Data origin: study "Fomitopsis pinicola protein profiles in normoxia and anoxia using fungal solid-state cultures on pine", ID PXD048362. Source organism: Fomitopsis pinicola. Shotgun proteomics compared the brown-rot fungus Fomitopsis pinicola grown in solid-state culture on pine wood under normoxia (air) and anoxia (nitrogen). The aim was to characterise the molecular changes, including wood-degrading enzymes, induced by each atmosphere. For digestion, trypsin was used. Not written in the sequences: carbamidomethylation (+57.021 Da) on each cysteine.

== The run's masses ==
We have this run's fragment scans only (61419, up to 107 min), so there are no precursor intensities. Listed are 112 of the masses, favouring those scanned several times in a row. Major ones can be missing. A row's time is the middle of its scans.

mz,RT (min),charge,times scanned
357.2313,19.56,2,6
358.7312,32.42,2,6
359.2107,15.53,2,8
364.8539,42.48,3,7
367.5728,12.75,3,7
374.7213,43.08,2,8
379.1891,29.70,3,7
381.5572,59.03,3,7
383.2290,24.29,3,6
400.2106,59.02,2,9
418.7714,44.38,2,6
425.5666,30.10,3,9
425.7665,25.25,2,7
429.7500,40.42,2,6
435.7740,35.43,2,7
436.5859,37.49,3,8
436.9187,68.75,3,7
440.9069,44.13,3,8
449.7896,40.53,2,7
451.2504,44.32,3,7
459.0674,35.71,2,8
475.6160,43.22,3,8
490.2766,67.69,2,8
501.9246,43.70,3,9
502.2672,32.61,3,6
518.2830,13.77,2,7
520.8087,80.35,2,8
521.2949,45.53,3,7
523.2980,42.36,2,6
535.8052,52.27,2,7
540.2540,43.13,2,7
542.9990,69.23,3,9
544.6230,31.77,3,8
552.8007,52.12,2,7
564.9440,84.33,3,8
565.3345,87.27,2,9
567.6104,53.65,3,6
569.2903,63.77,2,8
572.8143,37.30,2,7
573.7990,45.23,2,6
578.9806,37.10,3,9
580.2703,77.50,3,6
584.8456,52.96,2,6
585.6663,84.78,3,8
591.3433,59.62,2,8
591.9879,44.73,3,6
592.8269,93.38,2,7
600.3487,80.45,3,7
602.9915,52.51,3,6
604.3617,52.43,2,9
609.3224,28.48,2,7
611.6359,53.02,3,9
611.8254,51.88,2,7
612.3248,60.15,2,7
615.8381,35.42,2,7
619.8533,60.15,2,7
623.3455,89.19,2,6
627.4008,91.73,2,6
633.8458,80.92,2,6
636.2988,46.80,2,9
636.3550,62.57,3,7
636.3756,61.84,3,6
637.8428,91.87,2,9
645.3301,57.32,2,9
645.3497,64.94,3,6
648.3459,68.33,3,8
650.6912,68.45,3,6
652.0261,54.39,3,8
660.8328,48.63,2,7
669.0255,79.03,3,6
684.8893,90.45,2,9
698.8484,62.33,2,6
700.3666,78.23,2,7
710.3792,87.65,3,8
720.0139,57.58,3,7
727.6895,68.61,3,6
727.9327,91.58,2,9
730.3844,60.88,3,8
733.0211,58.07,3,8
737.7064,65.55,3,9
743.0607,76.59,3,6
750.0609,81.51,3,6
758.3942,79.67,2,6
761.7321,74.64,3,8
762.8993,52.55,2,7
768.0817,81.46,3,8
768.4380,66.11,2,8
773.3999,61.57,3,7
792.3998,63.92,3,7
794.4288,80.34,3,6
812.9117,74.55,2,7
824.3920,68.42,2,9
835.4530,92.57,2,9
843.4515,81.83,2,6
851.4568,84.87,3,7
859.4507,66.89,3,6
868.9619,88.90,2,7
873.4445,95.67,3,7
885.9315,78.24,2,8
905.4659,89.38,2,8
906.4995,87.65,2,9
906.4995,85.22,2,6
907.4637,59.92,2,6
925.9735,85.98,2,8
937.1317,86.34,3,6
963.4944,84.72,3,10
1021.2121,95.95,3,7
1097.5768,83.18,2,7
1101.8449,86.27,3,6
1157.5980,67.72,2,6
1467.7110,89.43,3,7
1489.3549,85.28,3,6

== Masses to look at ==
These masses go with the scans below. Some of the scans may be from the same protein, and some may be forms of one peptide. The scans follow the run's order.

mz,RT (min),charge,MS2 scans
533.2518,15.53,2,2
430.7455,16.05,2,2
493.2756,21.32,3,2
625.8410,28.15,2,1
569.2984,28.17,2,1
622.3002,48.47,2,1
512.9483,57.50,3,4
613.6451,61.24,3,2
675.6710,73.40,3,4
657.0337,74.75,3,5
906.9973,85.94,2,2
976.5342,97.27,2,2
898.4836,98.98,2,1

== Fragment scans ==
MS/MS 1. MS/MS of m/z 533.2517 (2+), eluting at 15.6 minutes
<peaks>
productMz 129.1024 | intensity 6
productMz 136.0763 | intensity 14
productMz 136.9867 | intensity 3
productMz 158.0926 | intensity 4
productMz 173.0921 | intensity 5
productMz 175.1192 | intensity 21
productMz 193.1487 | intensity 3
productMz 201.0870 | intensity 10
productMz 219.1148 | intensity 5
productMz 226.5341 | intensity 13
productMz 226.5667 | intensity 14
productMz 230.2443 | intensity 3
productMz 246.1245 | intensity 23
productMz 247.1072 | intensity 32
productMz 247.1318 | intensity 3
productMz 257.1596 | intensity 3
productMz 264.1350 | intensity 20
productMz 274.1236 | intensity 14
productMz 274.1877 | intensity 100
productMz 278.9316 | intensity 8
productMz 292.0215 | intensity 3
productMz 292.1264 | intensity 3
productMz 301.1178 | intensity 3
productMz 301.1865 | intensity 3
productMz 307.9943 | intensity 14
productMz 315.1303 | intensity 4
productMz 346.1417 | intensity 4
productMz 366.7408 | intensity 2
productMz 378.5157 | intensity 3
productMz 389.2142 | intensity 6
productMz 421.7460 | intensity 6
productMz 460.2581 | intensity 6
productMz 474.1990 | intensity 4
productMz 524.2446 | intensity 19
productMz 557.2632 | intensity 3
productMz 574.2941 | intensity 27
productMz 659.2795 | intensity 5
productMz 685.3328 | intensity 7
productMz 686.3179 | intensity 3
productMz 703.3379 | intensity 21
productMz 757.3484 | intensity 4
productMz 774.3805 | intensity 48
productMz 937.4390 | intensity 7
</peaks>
Putative peptide: QYAENADVR
Confidence: very strong, 99%
Source protein: NAD-binding protein (FOMPIDRAFT_1032157, S8F5J6, Fomitopsis schrenkii)
Fragment ions: [(136.08, "imm Y"), (158.09, "y1-NH3"), (173.09, "int(AE-CO)"), (175.12, "y1"), (201.09, "int(AE)"), (257.16, "y2-NH3"), (264.14, "a2"), (274.19, "y2"), (292.13, "b2"), (315.13, "int(AEN)"), (346.14, "b3-NH3"), (389.21, "y3"), (474.20, "b4-H2O"), (524.24, "prec-H2O(2+)"), (557.26, "y5-NH3"), (574.29, "y5"), (659.28, "b6-H2O"), (685.33, "y6-H2O"), (686.32, "y6-NH3"), (703.34, "y6"), (757.35, "y7-NH3"), (774.38, "y7"), (937.44, "y8")]

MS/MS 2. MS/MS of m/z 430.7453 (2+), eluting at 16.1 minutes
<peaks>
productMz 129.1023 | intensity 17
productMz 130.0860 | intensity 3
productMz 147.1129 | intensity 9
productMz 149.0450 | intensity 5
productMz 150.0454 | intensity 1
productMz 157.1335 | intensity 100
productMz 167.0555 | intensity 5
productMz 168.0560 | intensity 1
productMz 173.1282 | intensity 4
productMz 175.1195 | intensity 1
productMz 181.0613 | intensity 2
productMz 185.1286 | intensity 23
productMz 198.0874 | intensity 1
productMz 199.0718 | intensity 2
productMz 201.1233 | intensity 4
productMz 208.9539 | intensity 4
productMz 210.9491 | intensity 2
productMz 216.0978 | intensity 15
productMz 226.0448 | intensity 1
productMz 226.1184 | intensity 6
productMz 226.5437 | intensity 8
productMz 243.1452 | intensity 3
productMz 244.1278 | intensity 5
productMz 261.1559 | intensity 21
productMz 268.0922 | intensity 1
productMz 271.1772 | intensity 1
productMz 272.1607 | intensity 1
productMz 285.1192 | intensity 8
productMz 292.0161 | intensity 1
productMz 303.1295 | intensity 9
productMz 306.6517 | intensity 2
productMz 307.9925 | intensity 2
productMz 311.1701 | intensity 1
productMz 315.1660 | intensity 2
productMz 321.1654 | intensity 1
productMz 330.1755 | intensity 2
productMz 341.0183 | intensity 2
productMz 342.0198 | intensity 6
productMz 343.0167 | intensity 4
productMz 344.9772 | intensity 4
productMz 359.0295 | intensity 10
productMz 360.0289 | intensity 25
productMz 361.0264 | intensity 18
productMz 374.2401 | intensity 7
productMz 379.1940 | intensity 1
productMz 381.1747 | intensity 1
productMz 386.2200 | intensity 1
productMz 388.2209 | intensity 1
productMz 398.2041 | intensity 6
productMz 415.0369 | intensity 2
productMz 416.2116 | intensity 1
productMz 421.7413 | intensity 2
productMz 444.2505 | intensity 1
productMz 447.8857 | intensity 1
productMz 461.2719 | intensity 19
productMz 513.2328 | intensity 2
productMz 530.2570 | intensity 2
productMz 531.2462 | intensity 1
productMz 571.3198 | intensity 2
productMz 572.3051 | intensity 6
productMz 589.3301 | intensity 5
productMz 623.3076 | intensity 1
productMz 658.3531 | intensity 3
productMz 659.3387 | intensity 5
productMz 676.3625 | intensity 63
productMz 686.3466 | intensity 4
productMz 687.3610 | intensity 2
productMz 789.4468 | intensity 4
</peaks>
Putative peptide: ALSQSLNK
Confidence: very strong, 99%
Source protein: NAD-binding protein (FOMPIDRAFT_1032157, S8F5J6, Fomitopsis schrenkii)
Fragment ions: [(129.10, "y1-H2O"), (130.09, "y1-NH3"), (147.11, "y1"), (157.13, "a2"), (173.13, "int(LS-CO)"), (185.13, "b2"), (198.09, "int(SQ-H2O)"), (201.12, "int(LS)"), (216.10, "int(SQ)"), (243.15, "y2-H2O"), (244.13, "y2-NH3"), (261.16, "y2"), (272.16, "b3"), (285.12, "int(SQS-H2O)"), (303.13, "int(SQS)"), (315.17, "int(SLN)"), (330.18, "y6-NH3(2+)"), (374.24, "y3"), (386.22, "y7-H2O(2+)"), (416.21, "int(LSQS)"), (421.74, "prec-H2O(2+)"), (444.25, "y4-NH3"), (461.27, "y4"), (571.32, "y5-H2O"), (572.31, "y5-NH3"), (589.33, "y5"), (658.35, "y6-H2O"), (659.34, "y6-NH3"), (676.36, "y6"), (789.45, "y7")]

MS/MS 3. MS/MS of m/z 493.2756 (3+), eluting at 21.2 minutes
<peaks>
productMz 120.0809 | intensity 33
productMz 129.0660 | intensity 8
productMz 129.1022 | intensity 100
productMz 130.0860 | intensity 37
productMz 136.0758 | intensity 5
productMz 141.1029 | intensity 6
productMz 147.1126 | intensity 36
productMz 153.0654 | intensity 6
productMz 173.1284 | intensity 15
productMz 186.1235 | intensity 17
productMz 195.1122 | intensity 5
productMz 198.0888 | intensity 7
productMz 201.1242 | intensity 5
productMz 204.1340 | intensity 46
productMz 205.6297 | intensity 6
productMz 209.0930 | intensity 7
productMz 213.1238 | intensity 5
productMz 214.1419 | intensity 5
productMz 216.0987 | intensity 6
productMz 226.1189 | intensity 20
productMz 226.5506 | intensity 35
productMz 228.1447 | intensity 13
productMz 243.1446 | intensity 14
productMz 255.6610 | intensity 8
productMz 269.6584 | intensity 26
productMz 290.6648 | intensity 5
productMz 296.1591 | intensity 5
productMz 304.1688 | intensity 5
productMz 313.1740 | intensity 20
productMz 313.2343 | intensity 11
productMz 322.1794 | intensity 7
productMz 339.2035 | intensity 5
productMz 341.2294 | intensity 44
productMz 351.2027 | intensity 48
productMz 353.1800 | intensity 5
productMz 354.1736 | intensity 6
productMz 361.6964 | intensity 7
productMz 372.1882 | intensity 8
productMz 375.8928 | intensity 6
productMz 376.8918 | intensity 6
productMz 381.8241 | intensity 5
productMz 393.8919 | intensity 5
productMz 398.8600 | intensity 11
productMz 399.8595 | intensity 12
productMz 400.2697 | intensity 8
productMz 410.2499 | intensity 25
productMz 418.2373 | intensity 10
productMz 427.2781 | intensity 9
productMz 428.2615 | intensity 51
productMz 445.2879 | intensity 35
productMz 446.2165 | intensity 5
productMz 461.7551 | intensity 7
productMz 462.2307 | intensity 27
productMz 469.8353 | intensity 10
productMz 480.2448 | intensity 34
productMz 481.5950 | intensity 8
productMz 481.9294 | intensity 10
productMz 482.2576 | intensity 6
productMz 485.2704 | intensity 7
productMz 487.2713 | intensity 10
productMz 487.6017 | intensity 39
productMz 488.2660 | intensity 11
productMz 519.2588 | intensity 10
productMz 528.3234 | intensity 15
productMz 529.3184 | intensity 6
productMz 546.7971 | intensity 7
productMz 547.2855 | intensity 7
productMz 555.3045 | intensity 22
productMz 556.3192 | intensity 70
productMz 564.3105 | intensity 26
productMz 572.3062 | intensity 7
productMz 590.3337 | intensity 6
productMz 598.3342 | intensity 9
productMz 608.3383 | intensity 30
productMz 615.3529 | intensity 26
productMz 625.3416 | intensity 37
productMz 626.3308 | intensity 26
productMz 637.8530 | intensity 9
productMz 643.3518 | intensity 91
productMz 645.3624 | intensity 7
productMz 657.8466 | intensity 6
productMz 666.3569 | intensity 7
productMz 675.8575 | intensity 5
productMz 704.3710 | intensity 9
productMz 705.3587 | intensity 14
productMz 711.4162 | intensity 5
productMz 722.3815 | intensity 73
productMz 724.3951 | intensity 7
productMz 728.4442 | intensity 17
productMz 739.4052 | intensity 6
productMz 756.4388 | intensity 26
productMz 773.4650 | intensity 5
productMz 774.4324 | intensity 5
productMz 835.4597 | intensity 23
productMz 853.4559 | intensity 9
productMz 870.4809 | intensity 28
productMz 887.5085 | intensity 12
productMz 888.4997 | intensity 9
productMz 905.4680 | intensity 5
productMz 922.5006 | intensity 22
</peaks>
Putative peptide: RALSQSLNKEFGK
Confidence: very strong, 99%
Source protein: NAD-binding protein (FOMPIDRAFT_1032157, S8F5J6, Fomitopsis schrenkii)
Fragment ions: [(120.08, "imm F"), (129.10, "y1-H2O"), (130.09, "y1-NH3"), (147.11, "y1"), (173.13, "int(LS-CO)"), (186.12, "y2-H2O"), (198.09, "int(SQ-H2O)"), (201.12, "int(LS)"), (204.13, "y2"), (205.63, "b4-H2O(2+)"), (216.10, "int(SQ)"), (228.14, "b2"), (243.14, "int(NK)"), (269.66, "b5-H2O(2+)"), (296.16, "y5-NH3(2+)"), (313.17, "b6-H2O(2+)"), (313.23, "a3"), (322.18, "b6(2+)"), (341.23, "b3"), (351.20, "y3"), (353.18, "y6-NH3(2+)"), (361.70, "y6(2+)"), (372.19, "int(NKE)"), (400.27, "a4"), (410.25, "b4-H2O"), (418.24, "y7(2+)"), (428.26, "b4"), (461.76, "y8(2+)"), (462.23, "y4-H2O"), (480.24, "y4"), (485.27, "int(LNKE)"), (487.27, "prec-H2O(3+)"), (487.60, "prec-NH3(3+)"), (519.26, "int(NKEF)"), (528.32, "a5"), (555.30, "b10-H2O(2+)"), (556.32, "b5"), (564.31, "b10(2+)"), (590.33, "y5-H2O"), (608.34, "y5"), (615.35, "a6"), (625.34, "b6-H2O"), (626.33, "b6-NH3"), (637.85, "b11(2+)"), (643.35, "b6"), (657.85, "b12-NH3(2+)"), (666.36, "b12(2+)"), (704.37, "y6-H2O"), (705.36, "y6-NH3"), (722.38, "y6"), (728.44, "a7"), (739.41, "b7-NH3"), (756.44, "b7"), (835.46, "y7"), (853.46, "b8-NH3"), (870.48, "b8"), (905.47, "y8-NH3"), (922.50, "y8")]

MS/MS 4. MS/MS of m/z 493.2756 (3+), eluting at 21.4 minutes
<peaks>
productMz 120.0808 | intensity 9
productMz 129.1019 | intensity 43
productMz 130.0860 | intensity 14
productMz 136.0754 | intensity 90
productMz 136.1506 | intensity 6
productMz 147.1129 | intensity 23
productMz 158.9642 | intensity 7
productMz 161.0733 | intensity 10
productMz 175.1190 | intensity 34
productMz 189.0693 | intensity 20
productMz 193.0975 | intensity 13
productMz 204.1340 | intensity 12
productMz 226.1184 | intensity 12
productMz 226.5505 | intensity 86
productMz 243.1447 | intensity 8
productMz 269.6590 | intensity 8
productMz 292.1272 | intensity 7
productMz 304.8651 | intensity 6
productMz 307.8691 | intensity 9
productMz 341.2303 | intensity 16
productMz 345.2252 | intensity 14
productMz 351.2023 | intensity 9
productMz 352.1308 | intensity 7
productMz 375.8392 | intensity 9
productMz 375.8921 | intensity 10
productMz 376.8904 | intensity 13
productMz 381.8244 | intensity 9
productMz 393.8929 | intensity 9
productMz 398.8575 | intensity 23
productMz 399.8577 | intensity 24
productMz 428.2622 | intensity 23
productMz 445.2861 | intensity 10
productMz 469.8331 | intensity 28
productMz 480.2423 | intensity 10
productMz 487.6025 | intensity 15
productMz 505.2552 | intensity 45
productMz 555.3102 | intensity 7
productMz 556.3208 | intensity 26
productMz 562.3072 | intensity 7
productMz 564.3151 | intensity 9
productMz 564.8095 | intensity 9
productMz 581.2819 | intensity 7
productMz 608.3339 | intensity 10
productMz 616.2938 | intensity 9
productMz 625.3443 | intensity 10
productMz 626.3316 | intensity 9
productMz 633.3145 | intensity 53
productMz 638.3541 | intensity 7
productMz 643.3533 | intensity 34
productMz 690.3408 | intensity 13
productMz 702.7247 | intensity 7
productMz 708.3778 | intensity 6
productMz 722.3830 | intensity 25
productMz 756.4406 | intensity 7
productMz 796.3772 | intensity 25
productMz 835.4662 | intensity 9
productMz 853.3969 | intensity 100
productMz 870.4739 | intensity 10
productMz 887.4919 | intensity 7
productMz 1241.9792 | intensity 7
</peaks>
The same precursor as scan 3 and at about the same time. Shared peaks include scan 3's b10(2+), y1, y2, y3, y4, y5, y6 and y7.
Putative peptide: RALSQSLNKEFGK
Confidence: very strong, 99%
Source protein: NAD-binding protein (FOMPIDRAFT_1032157, S8F5J6, Fomitopsis schrenkii)
Fragment ions: [(120.08, "imm F"), (129.10, "y1-H2O"), (130.09, "y1-NH3"), (147.11, "y1"), (204.13, "y2"), (269.66, "b5-H2O(2+)"), (341.23, "b3"), (351.20, "y3"), (428.26, "b4"), (480.24, "y4"), (487.60, "prec-NH3(3+)"), (555.31, "b10-H2O(2+)"), (556.32, "b5"), (564.32, "b10(2+)"), (608.33, "y5"), (625.34, "b6-H2O"), (626.33, "b6-NH3"), (643.35, "b6"), (722.38, "y6"), (756.44, "b7"), (835.47, "y7"), (870.47, "b8")]
Probable co-eluting peptide: MGYQCAVR, charge 2, m/z 492.72; its peaks: y1 175.12, b2 189.07, y3 345.23, b3 352.13, y4 505.26, y5 633.31, y6 796.38, y7 853.40

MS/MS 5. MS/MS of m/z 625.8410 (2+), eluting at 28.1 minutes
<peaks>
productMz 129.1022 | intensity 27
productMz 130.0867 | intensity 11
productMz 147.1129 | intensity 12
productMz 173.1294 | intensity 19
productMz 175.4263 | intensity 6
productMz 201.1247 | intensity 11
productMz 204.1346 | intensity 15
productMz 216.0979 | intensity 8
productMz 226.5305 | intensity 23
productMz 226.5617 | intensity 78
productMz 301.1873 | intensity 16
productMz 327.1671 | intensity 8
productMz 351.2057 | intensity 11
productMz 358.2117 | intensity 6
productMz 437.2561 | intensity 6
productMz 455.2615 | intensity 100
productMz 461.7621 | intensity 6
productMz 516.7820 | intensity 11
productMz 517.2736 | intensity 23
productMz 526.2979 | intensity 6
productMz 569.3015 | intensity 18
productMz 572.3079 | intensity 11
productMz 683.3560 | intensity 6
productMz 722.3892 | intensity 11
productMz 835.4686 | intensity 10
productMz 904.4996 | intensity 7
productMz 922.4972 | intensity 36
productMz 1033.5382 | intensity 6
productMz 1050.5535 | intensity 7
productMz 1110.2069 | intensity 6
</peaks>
Compared with scan 3, this peptide measures about 227.14 Da lighter. The peaks in common include scan 3's y1, y2, y3, y6, y7, y8 and y8(2+). Shifted by that mass: scan 3's b4 to 201.12 (b2 here).
Putative peptide: LSQSLNKEFGK
Confidence: very strong, 99%
Source protein: NAD-binding protein (FOMPIDRAFT_1032157, S8F5J6, Fomitopsis schrenkii)
Fragment ions: [(129.10, "y1-H2O"), (130.09, "y1-NH3"), (147.11, "y1"), (173.13, "a2"), (201.12, "b2"), (204.13, "y2"), (216.10, "int(SQ)"), (301.19, "a3"), (351.21, "y3"), (461.76, "y8(2+)"), (516.78, "y9-H2O(2+)"), (517.27, "y9-NH3(2+)"), (569.30, "y10(2+)"), (722.39, "y6"), (835.47, "y7"), (904.50, "y8-H2O"), (922.50, "y8"), (1033.54, "y9-NH3"), (1050.55, "y9")]

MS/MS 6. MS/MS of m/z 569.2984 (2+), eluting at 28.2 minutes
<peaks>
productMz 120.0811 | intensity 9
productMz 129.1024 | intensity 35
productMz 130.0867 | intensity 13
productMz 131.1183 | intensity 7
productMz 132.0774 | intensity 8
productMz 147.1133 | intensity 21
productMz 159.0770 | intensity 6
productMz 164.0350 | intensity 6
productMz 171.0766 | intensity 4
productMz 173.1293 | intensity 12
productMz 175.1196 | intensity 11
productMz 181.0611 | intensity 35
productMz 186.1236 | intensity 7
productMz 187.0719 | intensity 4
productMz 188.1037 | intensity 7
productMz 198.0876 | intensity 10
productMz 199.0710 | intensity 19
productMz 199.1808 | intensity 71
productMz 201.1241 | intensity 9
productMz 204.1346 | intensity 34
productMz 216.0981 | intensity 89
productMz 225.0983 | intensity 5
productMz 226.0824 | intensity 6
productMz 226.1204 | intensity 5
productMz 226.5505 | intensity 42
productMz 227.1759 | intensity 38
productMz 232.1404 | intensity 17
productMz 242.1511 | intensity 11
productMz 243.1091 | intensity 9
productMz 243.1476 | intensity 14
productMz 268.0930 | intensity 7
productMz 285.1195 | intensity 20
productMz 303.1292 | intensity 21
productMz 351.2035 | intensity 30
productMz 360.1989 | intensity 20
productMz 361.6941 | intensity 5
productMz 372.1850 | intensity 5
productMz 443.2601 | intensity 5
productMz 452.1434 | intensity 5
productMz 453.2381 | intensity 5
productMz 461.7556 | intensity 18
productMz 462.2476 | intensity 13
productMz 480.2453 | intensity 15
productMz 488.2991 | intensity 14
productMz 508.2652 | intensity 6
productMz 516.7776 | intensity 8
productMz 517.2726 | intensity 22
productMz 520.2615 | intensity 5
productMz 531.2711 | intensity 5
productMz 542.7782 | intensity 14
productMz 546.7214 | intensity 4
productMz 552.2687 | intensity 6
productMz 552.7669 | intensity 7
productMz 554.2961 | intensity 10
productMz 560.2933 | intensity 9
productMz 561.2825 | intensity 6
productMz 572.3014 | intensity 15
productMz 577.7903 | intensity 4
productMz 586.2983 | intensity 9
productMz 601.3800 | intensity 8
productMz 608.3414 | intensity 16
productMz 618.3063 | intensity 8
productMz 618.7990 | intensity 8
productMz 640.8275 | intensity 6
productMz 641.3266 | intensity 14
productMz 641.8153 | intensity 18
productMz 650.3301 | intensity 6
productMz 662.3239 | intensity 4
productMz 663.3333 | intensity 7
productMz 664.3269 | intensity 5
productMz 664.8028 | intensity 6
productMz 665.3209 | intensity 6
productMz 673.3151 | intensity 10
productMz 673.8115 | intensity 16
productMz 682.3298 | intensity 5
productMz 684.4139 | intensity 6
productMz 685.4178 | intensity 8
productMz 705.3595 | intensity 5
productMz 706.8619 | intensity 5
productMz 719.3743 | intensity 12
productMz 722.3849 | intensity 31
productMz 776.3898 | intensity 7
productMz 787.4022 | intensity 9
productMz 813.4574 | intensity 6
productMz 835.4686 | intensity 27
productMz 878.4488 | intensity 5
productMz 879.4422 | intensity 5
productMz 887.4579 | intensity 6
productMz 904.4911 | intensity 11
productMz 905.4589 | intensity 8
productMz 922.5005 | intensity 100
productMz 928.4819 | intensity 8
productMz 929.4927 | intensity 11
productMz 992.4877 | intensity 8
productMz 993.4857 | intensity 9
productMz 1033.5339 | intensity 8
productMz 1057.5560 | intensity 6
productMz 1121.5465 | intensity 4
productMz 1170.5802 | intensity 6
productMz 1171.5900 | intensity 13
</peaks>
Relative to scan 5, this peptide measures about 113.09 Da lighter. Shared peaks include scan 5's y1, y2, y3, y6, y7, y8 and y8(2+).
Putative peptide: SQSLNKEFGK
Confidence: very strong, 99%
Source protein: NAD-binding protein (FOMPIDRAFT_1032157, S8F5J6, Fomitopsis schrenkii)
Fragment ions: [(120.08, "imm F"), (129.10, "y1-H2O"), (130.09, "y1-NH3"), (147.11, "y1"), (173.13, "int(SL-CO)"), (186.12, "y2-H2O"), (188.10, "a2"), (198.09, "b2-H2O"), (199.07, "b2-NH3"), (201.12, "int(SL)"), (204.13, "y2"), (216.10, "b2"), (243.15, "int(NK)"), (285.12, "b3-H2O"), (303.13, "b3"), (351.20, "y3"), (361.69, "y6(2+)"), (443.26, "int(SLNK)"), (453.24, "y8-NH3(2+)"), (461.76, "y8(2+)"), (480.25, "y4"), (516.78, "y9-H2O(2+)"), (517.27, "y9-NH3(2+)"), (560.29, "prec-H2O(2+)"), (608.34, "y5"), (641.33, "b6-NH3"), (705.36, "y6-NH3"), (722.38, "y6"), (787.40, "b7"), (835.47, "y7"), (904.49, "y8-H2O"), (922.50, "y8"), (1033.53, "y9-NH3")]

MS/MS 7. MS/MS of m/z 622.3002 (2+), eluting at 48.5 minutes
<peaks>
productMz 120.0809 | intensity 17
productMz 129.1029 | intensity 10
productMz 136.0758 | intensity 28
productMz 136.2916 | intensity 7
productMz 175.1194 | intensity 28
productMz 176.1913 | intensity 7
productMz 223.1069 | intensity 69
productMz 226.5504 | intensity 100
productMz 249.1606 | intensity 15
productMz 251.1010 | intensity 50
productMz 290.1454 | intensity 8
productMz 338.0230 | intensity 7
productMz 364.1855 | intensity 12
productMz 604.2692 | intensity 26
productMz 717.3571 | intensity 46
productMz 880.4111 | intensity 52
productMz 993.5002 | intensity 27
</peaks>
Putative peptide: SYLYLAN[Deamidated]QDR
Confidence: weak, 50%
Also possible: SYLYLANQ[Deamidated]DR, weak, 50%
Source protein: NAD-binding protein (FOMPIDRAFT_1032157, S8F5J6, Fomitopsis schrenkii)
Fragment ions, assuming the first: [(136.08, "imm Y"), (175.12, "y1"), (223.11, "a2"), (251.10, "b2"), (290.15, "y2"), (364.19, "b3"), (604.27, "y5"), (717.36, "y6"), (880.41, "y7"), (993.50, "y8")]

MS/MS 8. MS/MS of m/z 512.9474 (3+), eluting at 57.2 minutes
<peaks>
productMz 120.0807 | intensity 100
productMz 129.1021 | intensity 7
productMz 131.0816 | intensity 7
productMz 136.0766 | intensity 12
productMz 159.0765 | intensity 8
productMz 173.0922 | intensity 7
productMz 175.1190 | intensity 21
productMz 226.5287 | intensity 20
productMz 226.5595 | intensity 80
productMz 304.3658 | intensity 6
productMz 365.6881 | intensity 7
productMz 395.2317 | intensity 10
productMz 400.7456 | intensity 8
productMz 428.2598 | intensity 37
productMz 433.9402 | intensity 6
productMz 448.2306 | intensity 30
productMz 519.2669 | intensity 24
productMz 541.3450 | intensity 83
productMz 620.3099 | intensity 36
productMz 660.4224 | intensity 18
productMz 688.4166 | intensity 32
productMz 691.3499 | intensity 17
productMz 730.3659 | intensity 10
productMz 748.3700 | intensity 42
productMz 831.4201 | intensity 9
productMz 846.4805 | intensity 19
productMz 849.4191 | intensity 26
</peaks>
Putative peptide: RGTLLFTGATASWR
Confidence: very strong, 99%
Source protein: NAD-binding protein (FOMPIDRAFT_1032157, S8F5J6, Fomitopsis schrenkii)
Fragment ions: [(120.08, "imm F"), (131.08, "int(GT-CO)"), (159.08, "int(GT)"), (173.09, "int(AT)"), (175.12, "y1"), (365.69, "y7-H2O(2+)"), (395.23, "b7(2+)"), (428.26, "b4"), (448.23, "y3"), (519.27, "y4"), (541.35, "b5"), (620.31, "y5"), (688.42, "b6"), (691.35, "y6"), (730.37, "y7-H2O"), (748.37, "y7"), (846.48, "b8"), (849.42, "y8")]

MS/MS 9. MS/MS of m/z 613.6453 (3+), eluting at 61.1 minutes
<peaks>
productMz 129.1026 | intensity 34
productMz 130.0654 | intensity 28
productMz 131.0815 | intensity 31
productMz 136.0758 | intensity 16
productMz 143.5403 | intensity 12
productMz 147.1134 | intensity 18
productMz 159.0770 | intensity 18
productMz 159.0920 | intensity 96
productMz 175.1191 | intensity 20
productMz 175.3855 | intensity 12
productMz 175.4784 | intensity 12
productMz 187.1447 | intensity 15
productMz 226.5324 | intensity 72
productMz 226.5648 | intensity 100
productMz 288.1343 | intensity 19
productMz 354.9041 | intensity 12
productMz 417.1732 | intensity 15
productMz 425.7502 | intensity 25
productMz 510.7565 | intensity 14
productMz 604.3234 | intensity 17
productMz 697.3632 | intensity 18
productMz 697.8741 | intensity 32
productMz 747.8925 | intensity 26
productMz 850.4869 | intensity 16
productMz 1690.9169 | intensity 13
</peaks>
Putative peptide: SAWTWELDLRPAHEK
Confidence: strong, 90%
Source protein: NAD-binding protein (FOMPIDRAFT_1032157, S8F5J6, Fomitopsis schrenkii)
Fragment ions: [(129.10, "y1-H2O"), (131.08, "a2"), (147.11, "y1"), (159.08, "b2"), (159.09, "imm W"), (425.75, "y7(2+)"), (604.32, "y10(2+)"), (697.36, "y11(2+)"), (747.89, "y12(2+)"), (850.49, "y7")]

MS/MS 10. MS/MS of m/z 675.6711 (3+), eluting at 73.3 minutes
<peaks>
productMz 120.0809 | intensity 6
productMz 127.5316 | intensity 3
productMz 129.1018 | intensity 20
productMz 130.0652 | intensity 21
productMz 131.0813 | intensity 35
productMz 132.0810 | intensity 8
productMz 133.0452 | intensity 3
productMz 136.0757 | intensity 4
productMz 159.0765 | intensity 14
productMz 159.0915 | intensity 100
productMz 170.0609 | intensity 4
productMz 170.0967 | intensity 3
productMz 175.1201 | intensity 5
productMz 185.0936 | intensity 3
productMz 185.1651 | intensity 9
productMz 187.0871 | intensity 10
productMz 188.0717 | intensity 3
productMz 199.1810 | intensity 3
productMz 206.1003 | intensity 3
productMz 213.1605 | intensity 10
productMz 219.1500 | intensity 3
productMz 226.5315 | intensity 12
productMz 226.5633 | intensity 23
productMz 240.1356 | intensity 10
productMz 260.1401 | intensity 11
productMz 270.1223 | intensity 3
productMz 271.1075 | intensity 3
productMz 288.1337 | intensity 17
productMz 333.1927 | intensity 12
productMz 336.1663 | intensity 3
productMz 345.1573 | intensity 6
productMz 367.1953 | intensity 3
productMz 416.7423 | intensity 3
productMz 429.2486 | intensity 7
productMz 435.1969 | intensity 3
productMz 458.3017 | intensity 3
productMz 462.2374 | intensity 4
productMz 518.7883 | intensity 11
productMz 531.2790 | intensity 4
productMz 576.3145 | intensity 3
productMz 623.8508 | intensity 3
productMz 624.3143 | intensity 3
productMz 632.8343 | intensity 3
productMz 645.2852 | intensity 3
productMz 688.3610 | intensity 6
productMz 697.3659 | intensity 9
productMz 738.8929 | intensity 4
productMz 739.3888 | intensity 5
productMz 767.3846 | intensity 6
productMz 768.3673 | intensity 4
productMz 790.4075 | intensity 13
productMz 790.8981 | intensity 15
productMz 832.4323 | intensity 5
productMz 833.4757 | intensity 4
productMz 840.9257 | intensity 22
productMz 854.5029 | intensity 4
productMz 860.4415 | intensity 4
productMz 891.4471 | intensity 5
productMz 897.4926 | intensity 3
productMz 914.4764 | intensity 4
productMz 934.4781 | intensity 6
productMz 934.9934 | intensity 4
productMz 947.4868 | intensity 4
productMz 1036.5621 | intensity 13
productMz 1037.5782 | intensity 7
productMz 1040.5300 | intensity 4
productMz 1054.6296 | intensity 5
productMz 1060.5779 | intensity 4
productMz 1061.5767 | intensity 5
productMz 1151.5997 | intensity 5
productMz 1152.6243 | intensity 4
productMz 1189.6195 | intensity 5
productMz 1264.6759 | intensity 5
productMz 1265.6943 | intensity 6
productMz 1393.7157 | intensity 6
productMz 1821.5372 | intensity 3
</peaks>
Relative to scan 9, the neutral mass is about 186.08 Da heavier. Recurring here: scan 9's b2. Shifted by that mass, divided by the ion's charge: that scan's y1 to 333.19 (y2 here), y7 to 1036.56 (y8 here), y7(2+) to 518.79 (y8(2+) here), y10(2+) to 697.37 (y11(2+) here), y11(2+) to 790.41 (y12(2+) here).
Putative peptide: SAWTWELDLRPAHEKW
Confidence: very strong, 99%
Source protein: NAD-binding protein (FOMPIDRAFT_1032157, S8F5J6, Fomitopsis schrenkii)
Fragment ions: [(131.08, "a2"), (159.08, "b2"), (159.09, "imm W"), (187.09, "y1-H2O"), (260.14, "int(WT-CO)"), (270.12, "int(WT-H2O)"), (288.13, "int(WT)"), (333.19, "y2"), (345.16, "b3"), (435.20, "int(PAHE)"), (462.24, "y3"), (518.79, "y8(2+)"), (632.83, "y10(2+)"), (688.36, "y11-H2O(2+)"), (697.37, "y11(2+)"), (767.38, "y6"), (790.41, "y12(2+)"), (840.93, "y13(2+)"), (1036.56, "y8"), (1151.60, "y9"), (1264.68, "y10"), (1393.72, "y11")]

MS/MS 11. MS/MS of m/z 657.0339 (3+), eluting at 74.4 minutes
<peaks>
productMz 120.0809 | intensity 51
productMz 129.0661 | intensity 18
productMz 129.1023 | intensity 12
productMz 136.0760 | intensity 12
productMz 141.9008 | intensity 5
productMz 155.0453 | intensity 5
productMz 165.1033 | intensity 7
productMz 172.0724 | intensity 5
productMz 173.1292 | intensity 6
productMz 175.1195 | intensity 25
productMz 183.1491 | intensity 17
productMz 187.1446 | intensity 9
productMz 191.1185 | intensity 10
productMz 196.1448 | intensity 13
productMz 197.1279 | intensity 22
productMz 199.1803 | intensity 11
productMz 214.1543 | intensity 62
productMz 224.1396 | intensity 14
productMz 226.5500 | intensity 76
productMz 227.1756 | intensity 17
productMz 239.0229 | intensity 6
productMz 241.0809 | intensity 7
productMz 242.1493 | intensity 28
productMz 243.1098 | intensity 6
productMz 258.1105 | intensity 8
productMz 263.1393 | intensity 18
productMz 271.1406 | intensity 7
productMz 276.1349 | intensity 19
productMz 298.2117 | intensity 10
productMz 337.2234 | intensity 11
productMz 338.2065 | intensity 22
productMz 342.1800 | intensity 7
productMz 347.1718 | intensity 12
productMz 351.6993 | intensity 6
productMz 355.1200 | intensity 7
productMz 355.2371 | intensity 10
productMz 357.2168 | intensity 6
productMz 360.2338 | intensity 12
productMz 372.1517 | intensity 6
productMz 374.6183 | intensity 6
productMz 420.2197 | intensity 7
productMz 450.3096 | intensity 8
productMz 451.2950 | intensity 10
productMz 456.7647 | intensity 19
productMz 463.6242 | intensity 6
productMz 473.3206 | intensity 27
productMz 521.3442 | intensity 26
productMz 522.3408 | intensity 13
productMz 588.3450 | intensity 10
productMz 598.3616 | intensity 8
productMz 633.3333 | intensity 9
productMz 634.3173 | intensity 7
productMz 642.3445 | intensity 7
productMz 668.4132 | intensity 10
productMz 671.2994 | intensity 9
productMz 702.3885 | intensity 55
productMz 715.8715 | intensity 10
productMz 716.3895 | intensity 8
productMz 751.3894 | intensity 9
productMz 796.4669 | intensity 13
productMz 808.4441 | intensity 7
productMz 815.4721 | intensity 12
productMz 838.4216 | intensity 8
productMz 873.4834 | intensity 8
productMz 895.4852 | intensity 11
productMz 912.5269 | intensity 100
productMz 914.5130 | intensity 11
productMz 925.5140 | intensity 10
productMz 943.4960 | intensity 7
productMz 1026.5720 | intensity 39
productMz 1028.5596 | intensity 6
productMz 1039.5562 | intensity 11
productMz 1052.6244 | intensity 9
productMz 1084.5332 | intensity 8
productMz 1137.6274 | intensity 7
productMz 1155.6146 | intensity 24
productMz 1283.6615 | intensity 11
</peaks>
Putative peptide: QIILAFQENPINDLGKR
Confidence: very strong, 99%
Source protein: NAD-binding protein (FOMPIDRAFT_1032157, S8F5J6, Fomitopsis schrenkii)
Fragment ions: [(120.08, "imm F"), (175.12, "y1"), (199.18, "int(II-CO)"), (214.15, "a2"), (224.14, "b2-H2O"), (227.18, "int(II)"), (242.15, "b2"), (258.11, "int(QE)"), (276.13, "int(FQ)"), (298.21, "int(ILA)"), (337.22, "b3-H2O"), (338.21, "b3-NH3"), (347.17, "int(AFQ)"), (351.70, "y6(2+)"), (355.24, "b3"), (360.23, "y3"), (372.15, "int(QEN)"), (450.31, "b4-H2O"), (451.30, "b4-NH3"), (456.76, "y8(2+)"), (473.32, "y4"), (521.34, "b5-H2O"), (588.35, "y5"), (633.33, "y11-H2O(2+)"), (642.34, "y11(2+)"), (668.41, "b6-H2O"), (702.39, "y6"), (715.87, "y12(2+)"), (751.39, "y13(2+)"), (796.47, "b7-H2O"), (815.47, "y7"), (895.49, "y8-NH3"), (912.53, "y8"), (925.51, "b8-H2O"), (1026.57, "y9"), (1039.56, "b9-H2O"), (1155.61, "y10"), (1283.66, "y11")]

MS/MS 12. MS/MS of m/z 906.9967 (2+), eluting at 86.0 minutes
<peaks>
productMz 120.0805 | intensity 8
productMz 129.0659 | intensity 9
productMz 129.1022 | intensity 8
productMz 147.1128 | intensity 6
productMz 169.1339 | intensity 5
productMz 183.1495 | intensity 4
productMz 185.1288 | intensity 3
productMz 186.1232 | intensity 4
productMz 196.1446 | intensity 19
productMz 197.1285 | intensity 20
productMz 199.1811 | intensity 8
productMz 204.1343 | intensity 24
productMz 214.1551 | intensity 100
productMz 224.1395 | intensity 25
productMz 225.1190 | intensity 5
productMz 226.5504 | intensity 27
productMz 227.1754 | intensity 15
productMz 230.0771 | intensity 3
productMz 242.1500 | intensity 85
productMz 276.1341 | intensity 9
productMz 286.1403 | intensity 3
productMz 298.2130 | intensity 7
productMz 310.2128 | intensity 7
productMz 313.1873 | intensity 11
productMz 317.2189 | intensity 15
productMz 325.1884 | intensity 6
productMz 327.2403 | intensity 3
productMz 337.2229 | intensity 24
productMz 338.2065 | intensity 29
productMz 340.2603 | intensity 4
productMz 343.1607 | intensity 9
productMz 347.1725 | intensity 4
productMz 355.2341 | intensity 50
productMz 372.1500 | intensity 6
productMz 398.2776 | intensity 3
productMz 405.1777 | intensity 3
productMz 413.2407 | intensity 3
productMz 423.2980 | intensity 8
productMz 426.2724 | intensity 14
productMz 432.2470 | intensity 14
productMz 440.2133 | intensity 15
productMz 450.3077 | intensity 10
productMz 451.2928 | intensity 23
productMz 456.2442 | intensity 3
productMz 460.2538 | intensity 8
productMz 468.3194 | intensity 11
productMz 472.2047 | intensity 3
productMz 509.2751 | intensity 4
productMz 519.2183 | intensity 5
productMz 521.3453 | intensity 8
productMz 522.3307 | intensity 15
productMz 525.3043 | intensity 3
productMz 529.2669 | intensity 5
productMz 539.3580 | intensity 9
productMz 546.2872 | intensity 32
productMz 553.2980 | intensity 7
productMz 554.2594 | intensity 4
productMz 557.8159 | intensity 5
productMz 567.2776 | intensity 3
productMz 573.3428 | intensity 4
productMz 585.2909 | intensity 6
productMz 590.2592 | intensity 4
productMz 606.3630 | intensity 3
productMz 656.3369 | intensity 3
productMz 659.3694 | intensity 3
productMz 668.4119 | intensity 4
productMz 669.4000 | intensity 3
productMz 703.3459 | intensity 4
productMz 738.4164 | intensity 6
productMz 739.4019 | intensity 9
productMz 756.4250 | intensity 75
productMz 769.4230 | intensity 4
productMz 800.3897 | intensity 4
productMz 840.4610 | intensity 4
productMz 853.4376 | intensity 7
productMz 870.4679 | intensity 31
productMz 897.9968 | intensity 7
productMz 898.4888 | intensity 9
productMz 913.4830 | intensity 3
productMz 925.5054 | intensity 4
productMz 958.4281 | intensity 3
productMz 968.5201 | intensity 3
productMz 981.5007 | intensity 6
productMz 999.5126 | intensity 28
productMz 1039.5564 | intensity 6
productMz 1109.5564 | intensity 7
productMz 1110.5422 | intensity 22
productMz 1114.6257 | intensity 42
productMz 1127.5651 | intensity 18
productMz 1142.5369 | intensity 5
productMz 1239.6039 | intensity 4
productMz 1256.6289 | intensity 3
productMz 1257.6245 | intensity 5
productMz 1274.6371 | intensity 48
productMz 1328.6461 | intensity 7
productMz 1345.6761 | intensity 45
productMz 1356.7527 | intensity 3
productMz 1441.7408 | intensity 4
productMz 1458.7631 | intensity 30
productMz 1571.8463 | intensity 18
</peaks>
Compared with scan 11, the neutral mass is about 156.10 Da lighter. Recurring here: that scan's b2 and b3. Moved by the same mass: scan 11's y3 to 204.13 (y2 here), y4 to 317.22 (y3 here), y5 to 432.25 (y4 here), y6 to 546.29 (y5 here), y7 to 659.37 (y6 here).
Putative peptide: QIILAFQENPINDLGK
Confidence: very strong, 99%
Source protein: NAD-binding protein (FOMPIDRAFT_1032157, S8F5J6, Fomitopsis schrenkii)
Fragment ions: [(120.08, "imm F"), (129.10, "y1-H2O"), (147.11, "y1"), (185.13, "int(LA)"), (186.12, "y2-H2O"), (199.18, "int(II-CO)"), (204.13, "y2"), (214.16, "a2"), (224.14, "b2-H2O"), (227.18, "int(II)"), (230.08, "int(ND)"), (242.15, "b2"), (276.13, "int(FQ)"), (298.21, "int(ILA)"), (317.22, "y3"), (325.19, "int(NPI)"), (327.24, "a3"), (337.22, "b3-H2O"), (338.21, "b3-NH3"), (340.26, "int(IIL)"), (347.17, "int(AFQ)"), (355.23, "b3"), (372.15, "int(QEN)"), (405.18, "int(FQE)"), (432.25, "y4"), (440.21, "int(PIND)"), (450.31, "b4-H2O"), (451.29, "b4-NH3"), (460.25, "int(LAFQ)"), (468.32, "b4"), (519.22, "int(FQEN)"), (521.35, "b5-H2O"), (522.33, "b5-NH3"), (529.27, "y5-NH3"), (539.36, "b5"), (546.29, "y5"), (553.30, "int(PINDL)"), (659.37, "y6"), (668.41, "b6-H2O"), (669.40, "b6-NH3"), (738.42, "y7-H2O"), (739.40, "y7-NH3"), (756.43, "y7"), (853.44, "y8-NH3"), (870.47, "y8"), (898.00, "prec-H2O(2+)"), (898.49, "prec-NH3(2+)"), (925.51, "b8-H2O"), (981.50, "y9-H2O"), (999.51, "y9"), (1039.56, "b9-H2O"), (1109.56, "y10-H2O"), (1110.54, "y10-NH3"), (1127.57, "y10"), (1256.63, "y11-H2O"), (1257.62, "y11-NH3"), (1274.64, "y11"), (1328.65, "y12-NH3"), (1345.68, "y12"), (1441.74, "y13-NH3"), (1458.76, "y13"), (1571.85, "y14")]
Probable co-eluting peptide: GDLGIEIPPSQVFLAQK, charge 2, m/z 906.50; its peaks: b3 286.14, b4 343.16, b5 456.24, b6 585.29, y5 606.36, y10 1114.63, y12 1356.75

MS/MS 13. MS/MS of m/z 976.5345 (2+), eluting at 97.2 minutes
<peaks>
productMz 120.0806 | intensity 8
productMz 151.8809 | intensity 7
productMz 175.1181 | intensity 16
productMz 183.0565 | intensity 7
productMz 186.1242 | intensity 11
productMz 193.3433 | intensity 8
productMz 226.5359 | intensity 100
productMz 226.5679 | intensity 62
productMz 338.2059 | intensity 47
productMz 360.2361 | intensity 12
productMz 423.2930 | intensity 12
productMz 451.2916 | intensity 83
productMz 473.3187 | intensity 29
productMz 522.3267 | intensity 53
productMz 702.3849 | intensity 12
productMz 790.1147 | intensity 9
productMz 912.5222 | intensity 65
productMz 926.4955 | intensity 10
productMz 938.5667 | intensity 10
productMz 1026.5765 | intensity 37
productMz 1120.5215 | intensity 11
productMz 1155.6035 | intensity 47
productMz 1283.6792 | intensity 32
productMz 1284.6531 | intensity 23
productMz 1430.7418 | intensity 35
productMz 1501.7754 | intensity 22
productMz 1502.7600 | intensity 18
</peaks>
Compared with scan 11, the neutral mass is about 17.03 Da lighter. Shared peaks include scan 11's y1, y3, y4, y6, y8, y9, y10 and y11. Moved by the same mass: that scan's b3 to 338.21.
Putative peptide: [Gln->pyro-Glu]-QIILAFQENPINDLGKR
Confidence: very strong, 99%
Source protein: NAD-binding protein (FOMPIDRAFT_1032157, S8F5J6, Fomitopsis schrenkii)
Fragment ions: [(120.08, "imm F"), (175.12, "y1"), (186.12, "int(GK)"), (338.21, "b3"), (360.24, "y3"), (423.29, "a4"), (451.29, "b4"), (473.32, "y4"), (522.33, "b5"), (702.38, "y6"), (912.52, "y8"), (926.50, "b8"), (1026.58, "y9"), (1155.60, "y10"), (1283.68, "y11"), (1430.74, "y12"), (1501.78, "y13")]

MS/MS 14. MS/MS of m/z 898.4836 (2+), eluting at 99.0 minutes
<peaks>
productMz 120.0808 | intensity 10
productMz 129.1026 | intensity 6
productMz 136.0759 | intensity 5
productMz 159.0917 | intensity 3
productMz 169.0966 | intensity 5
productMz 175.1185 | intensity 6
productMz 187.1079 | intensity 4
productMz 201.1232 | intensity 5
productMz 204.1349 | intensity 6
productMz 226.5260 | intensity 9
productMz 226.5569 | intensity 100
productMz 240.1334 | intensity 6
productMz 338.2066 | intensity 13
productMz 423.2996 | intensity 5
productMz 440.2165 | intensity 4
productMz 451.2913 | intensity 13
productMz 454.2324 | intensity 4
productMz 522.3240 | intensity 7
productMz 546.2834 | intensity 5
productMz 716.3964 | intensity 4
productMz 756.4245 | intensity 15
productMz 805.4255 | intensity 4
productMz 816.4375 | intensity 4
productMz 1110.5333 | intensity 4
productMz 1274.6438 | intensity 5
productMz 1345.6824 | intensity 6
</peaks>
Compared with scan 12, this peptide measures about 17.03 Da lighter. The peaks in common include that scan's y2, y5, y7, y11 and y12. Shifted by that mass: that scan's b3 to 338.21, b4 to 451.29, b5 to 522.32.
Putative peptide: [Gln->pyro-Glu]-QIILAFQENPINDLGK
Confidence: strong, 90%
Source protein: NAD-binding protein (FOMPIDRAFT_1032157, S8F5J6, Fomitopsis schrenkii)
Fragment ions: [(120.08, "imm F"), (129.10, "y1-H2O"), (187.11, "y2-NH3"), (204.13, "y2"), (338.21, "b3"), (423.30, "a4"), (440.22, "int(PIND)"), (451.29, "b4"), (454.23, "int(ENPI)"), (522.32, "b5"), (546.28, "y5"), (756.42, "y7"), (1110.53, "y10-NH3"), (1274.64, "y11"), (1345.68, "y12")]

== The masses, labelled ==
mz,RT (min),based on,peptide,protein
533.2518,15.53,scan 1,QYAENADVR,NAD-binding protein (S8F5J6)
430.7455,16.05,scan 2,ALSQSLNK,NAD-binding protein (S8F5J6)
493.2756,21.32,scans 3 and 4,RALSQSLNKEFGK,NAD-binding protein (S8F5J6)
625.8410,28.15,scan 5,LSQSLNKEFGK,NAD-binding protein (S8F5J6)
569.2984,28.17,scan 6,SQSLNKEFGK,NAD-binding protein (S8F5J6)
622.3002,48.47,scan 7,SYLYLAN[Deamidated]QDR (site uncertain),NAD-binding protein (S8F5J6)
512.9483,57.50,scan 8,RGTLLFTGATASWR,NAD-binding protein (S8F5J6)
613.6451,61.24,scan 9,SAWTWELDLRPAHEK,NAD-binding protein (S8F5J6)
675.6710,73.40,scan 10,SAWTWELDLRPAHEKW,NAD-binding protein (S8F5J6)
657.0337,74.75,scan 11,QIILAFQENPINDLGKR,NAD-binding protein (S8F5J6)
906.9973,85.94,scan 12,QIILAFQENPINDLGK,NAD-binding protein (S8F5J6)
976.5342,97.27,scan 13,[Gln->pyro-Glu]-QIILAFQENPINDLGKR,NAD-binding protein (S8F5J6)
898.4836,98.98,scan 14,[Gln->pyro-Glu]-QIILAFQENPINDLGK,NAD-binding protein (S8F5J6)

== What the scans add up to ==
- Scans 1, 2, 3, 4, 5, 6, 7, 8, 9, 10, 11, 12, 13 and 14: 11 peptides of NAD-binding protein (FOMPIDRAFT_1032157, S8F5J6, Fomitopsis schrenkii). These scans cover residues 129-158, 174-186, 214-222 and 231-256 of its 256 residues.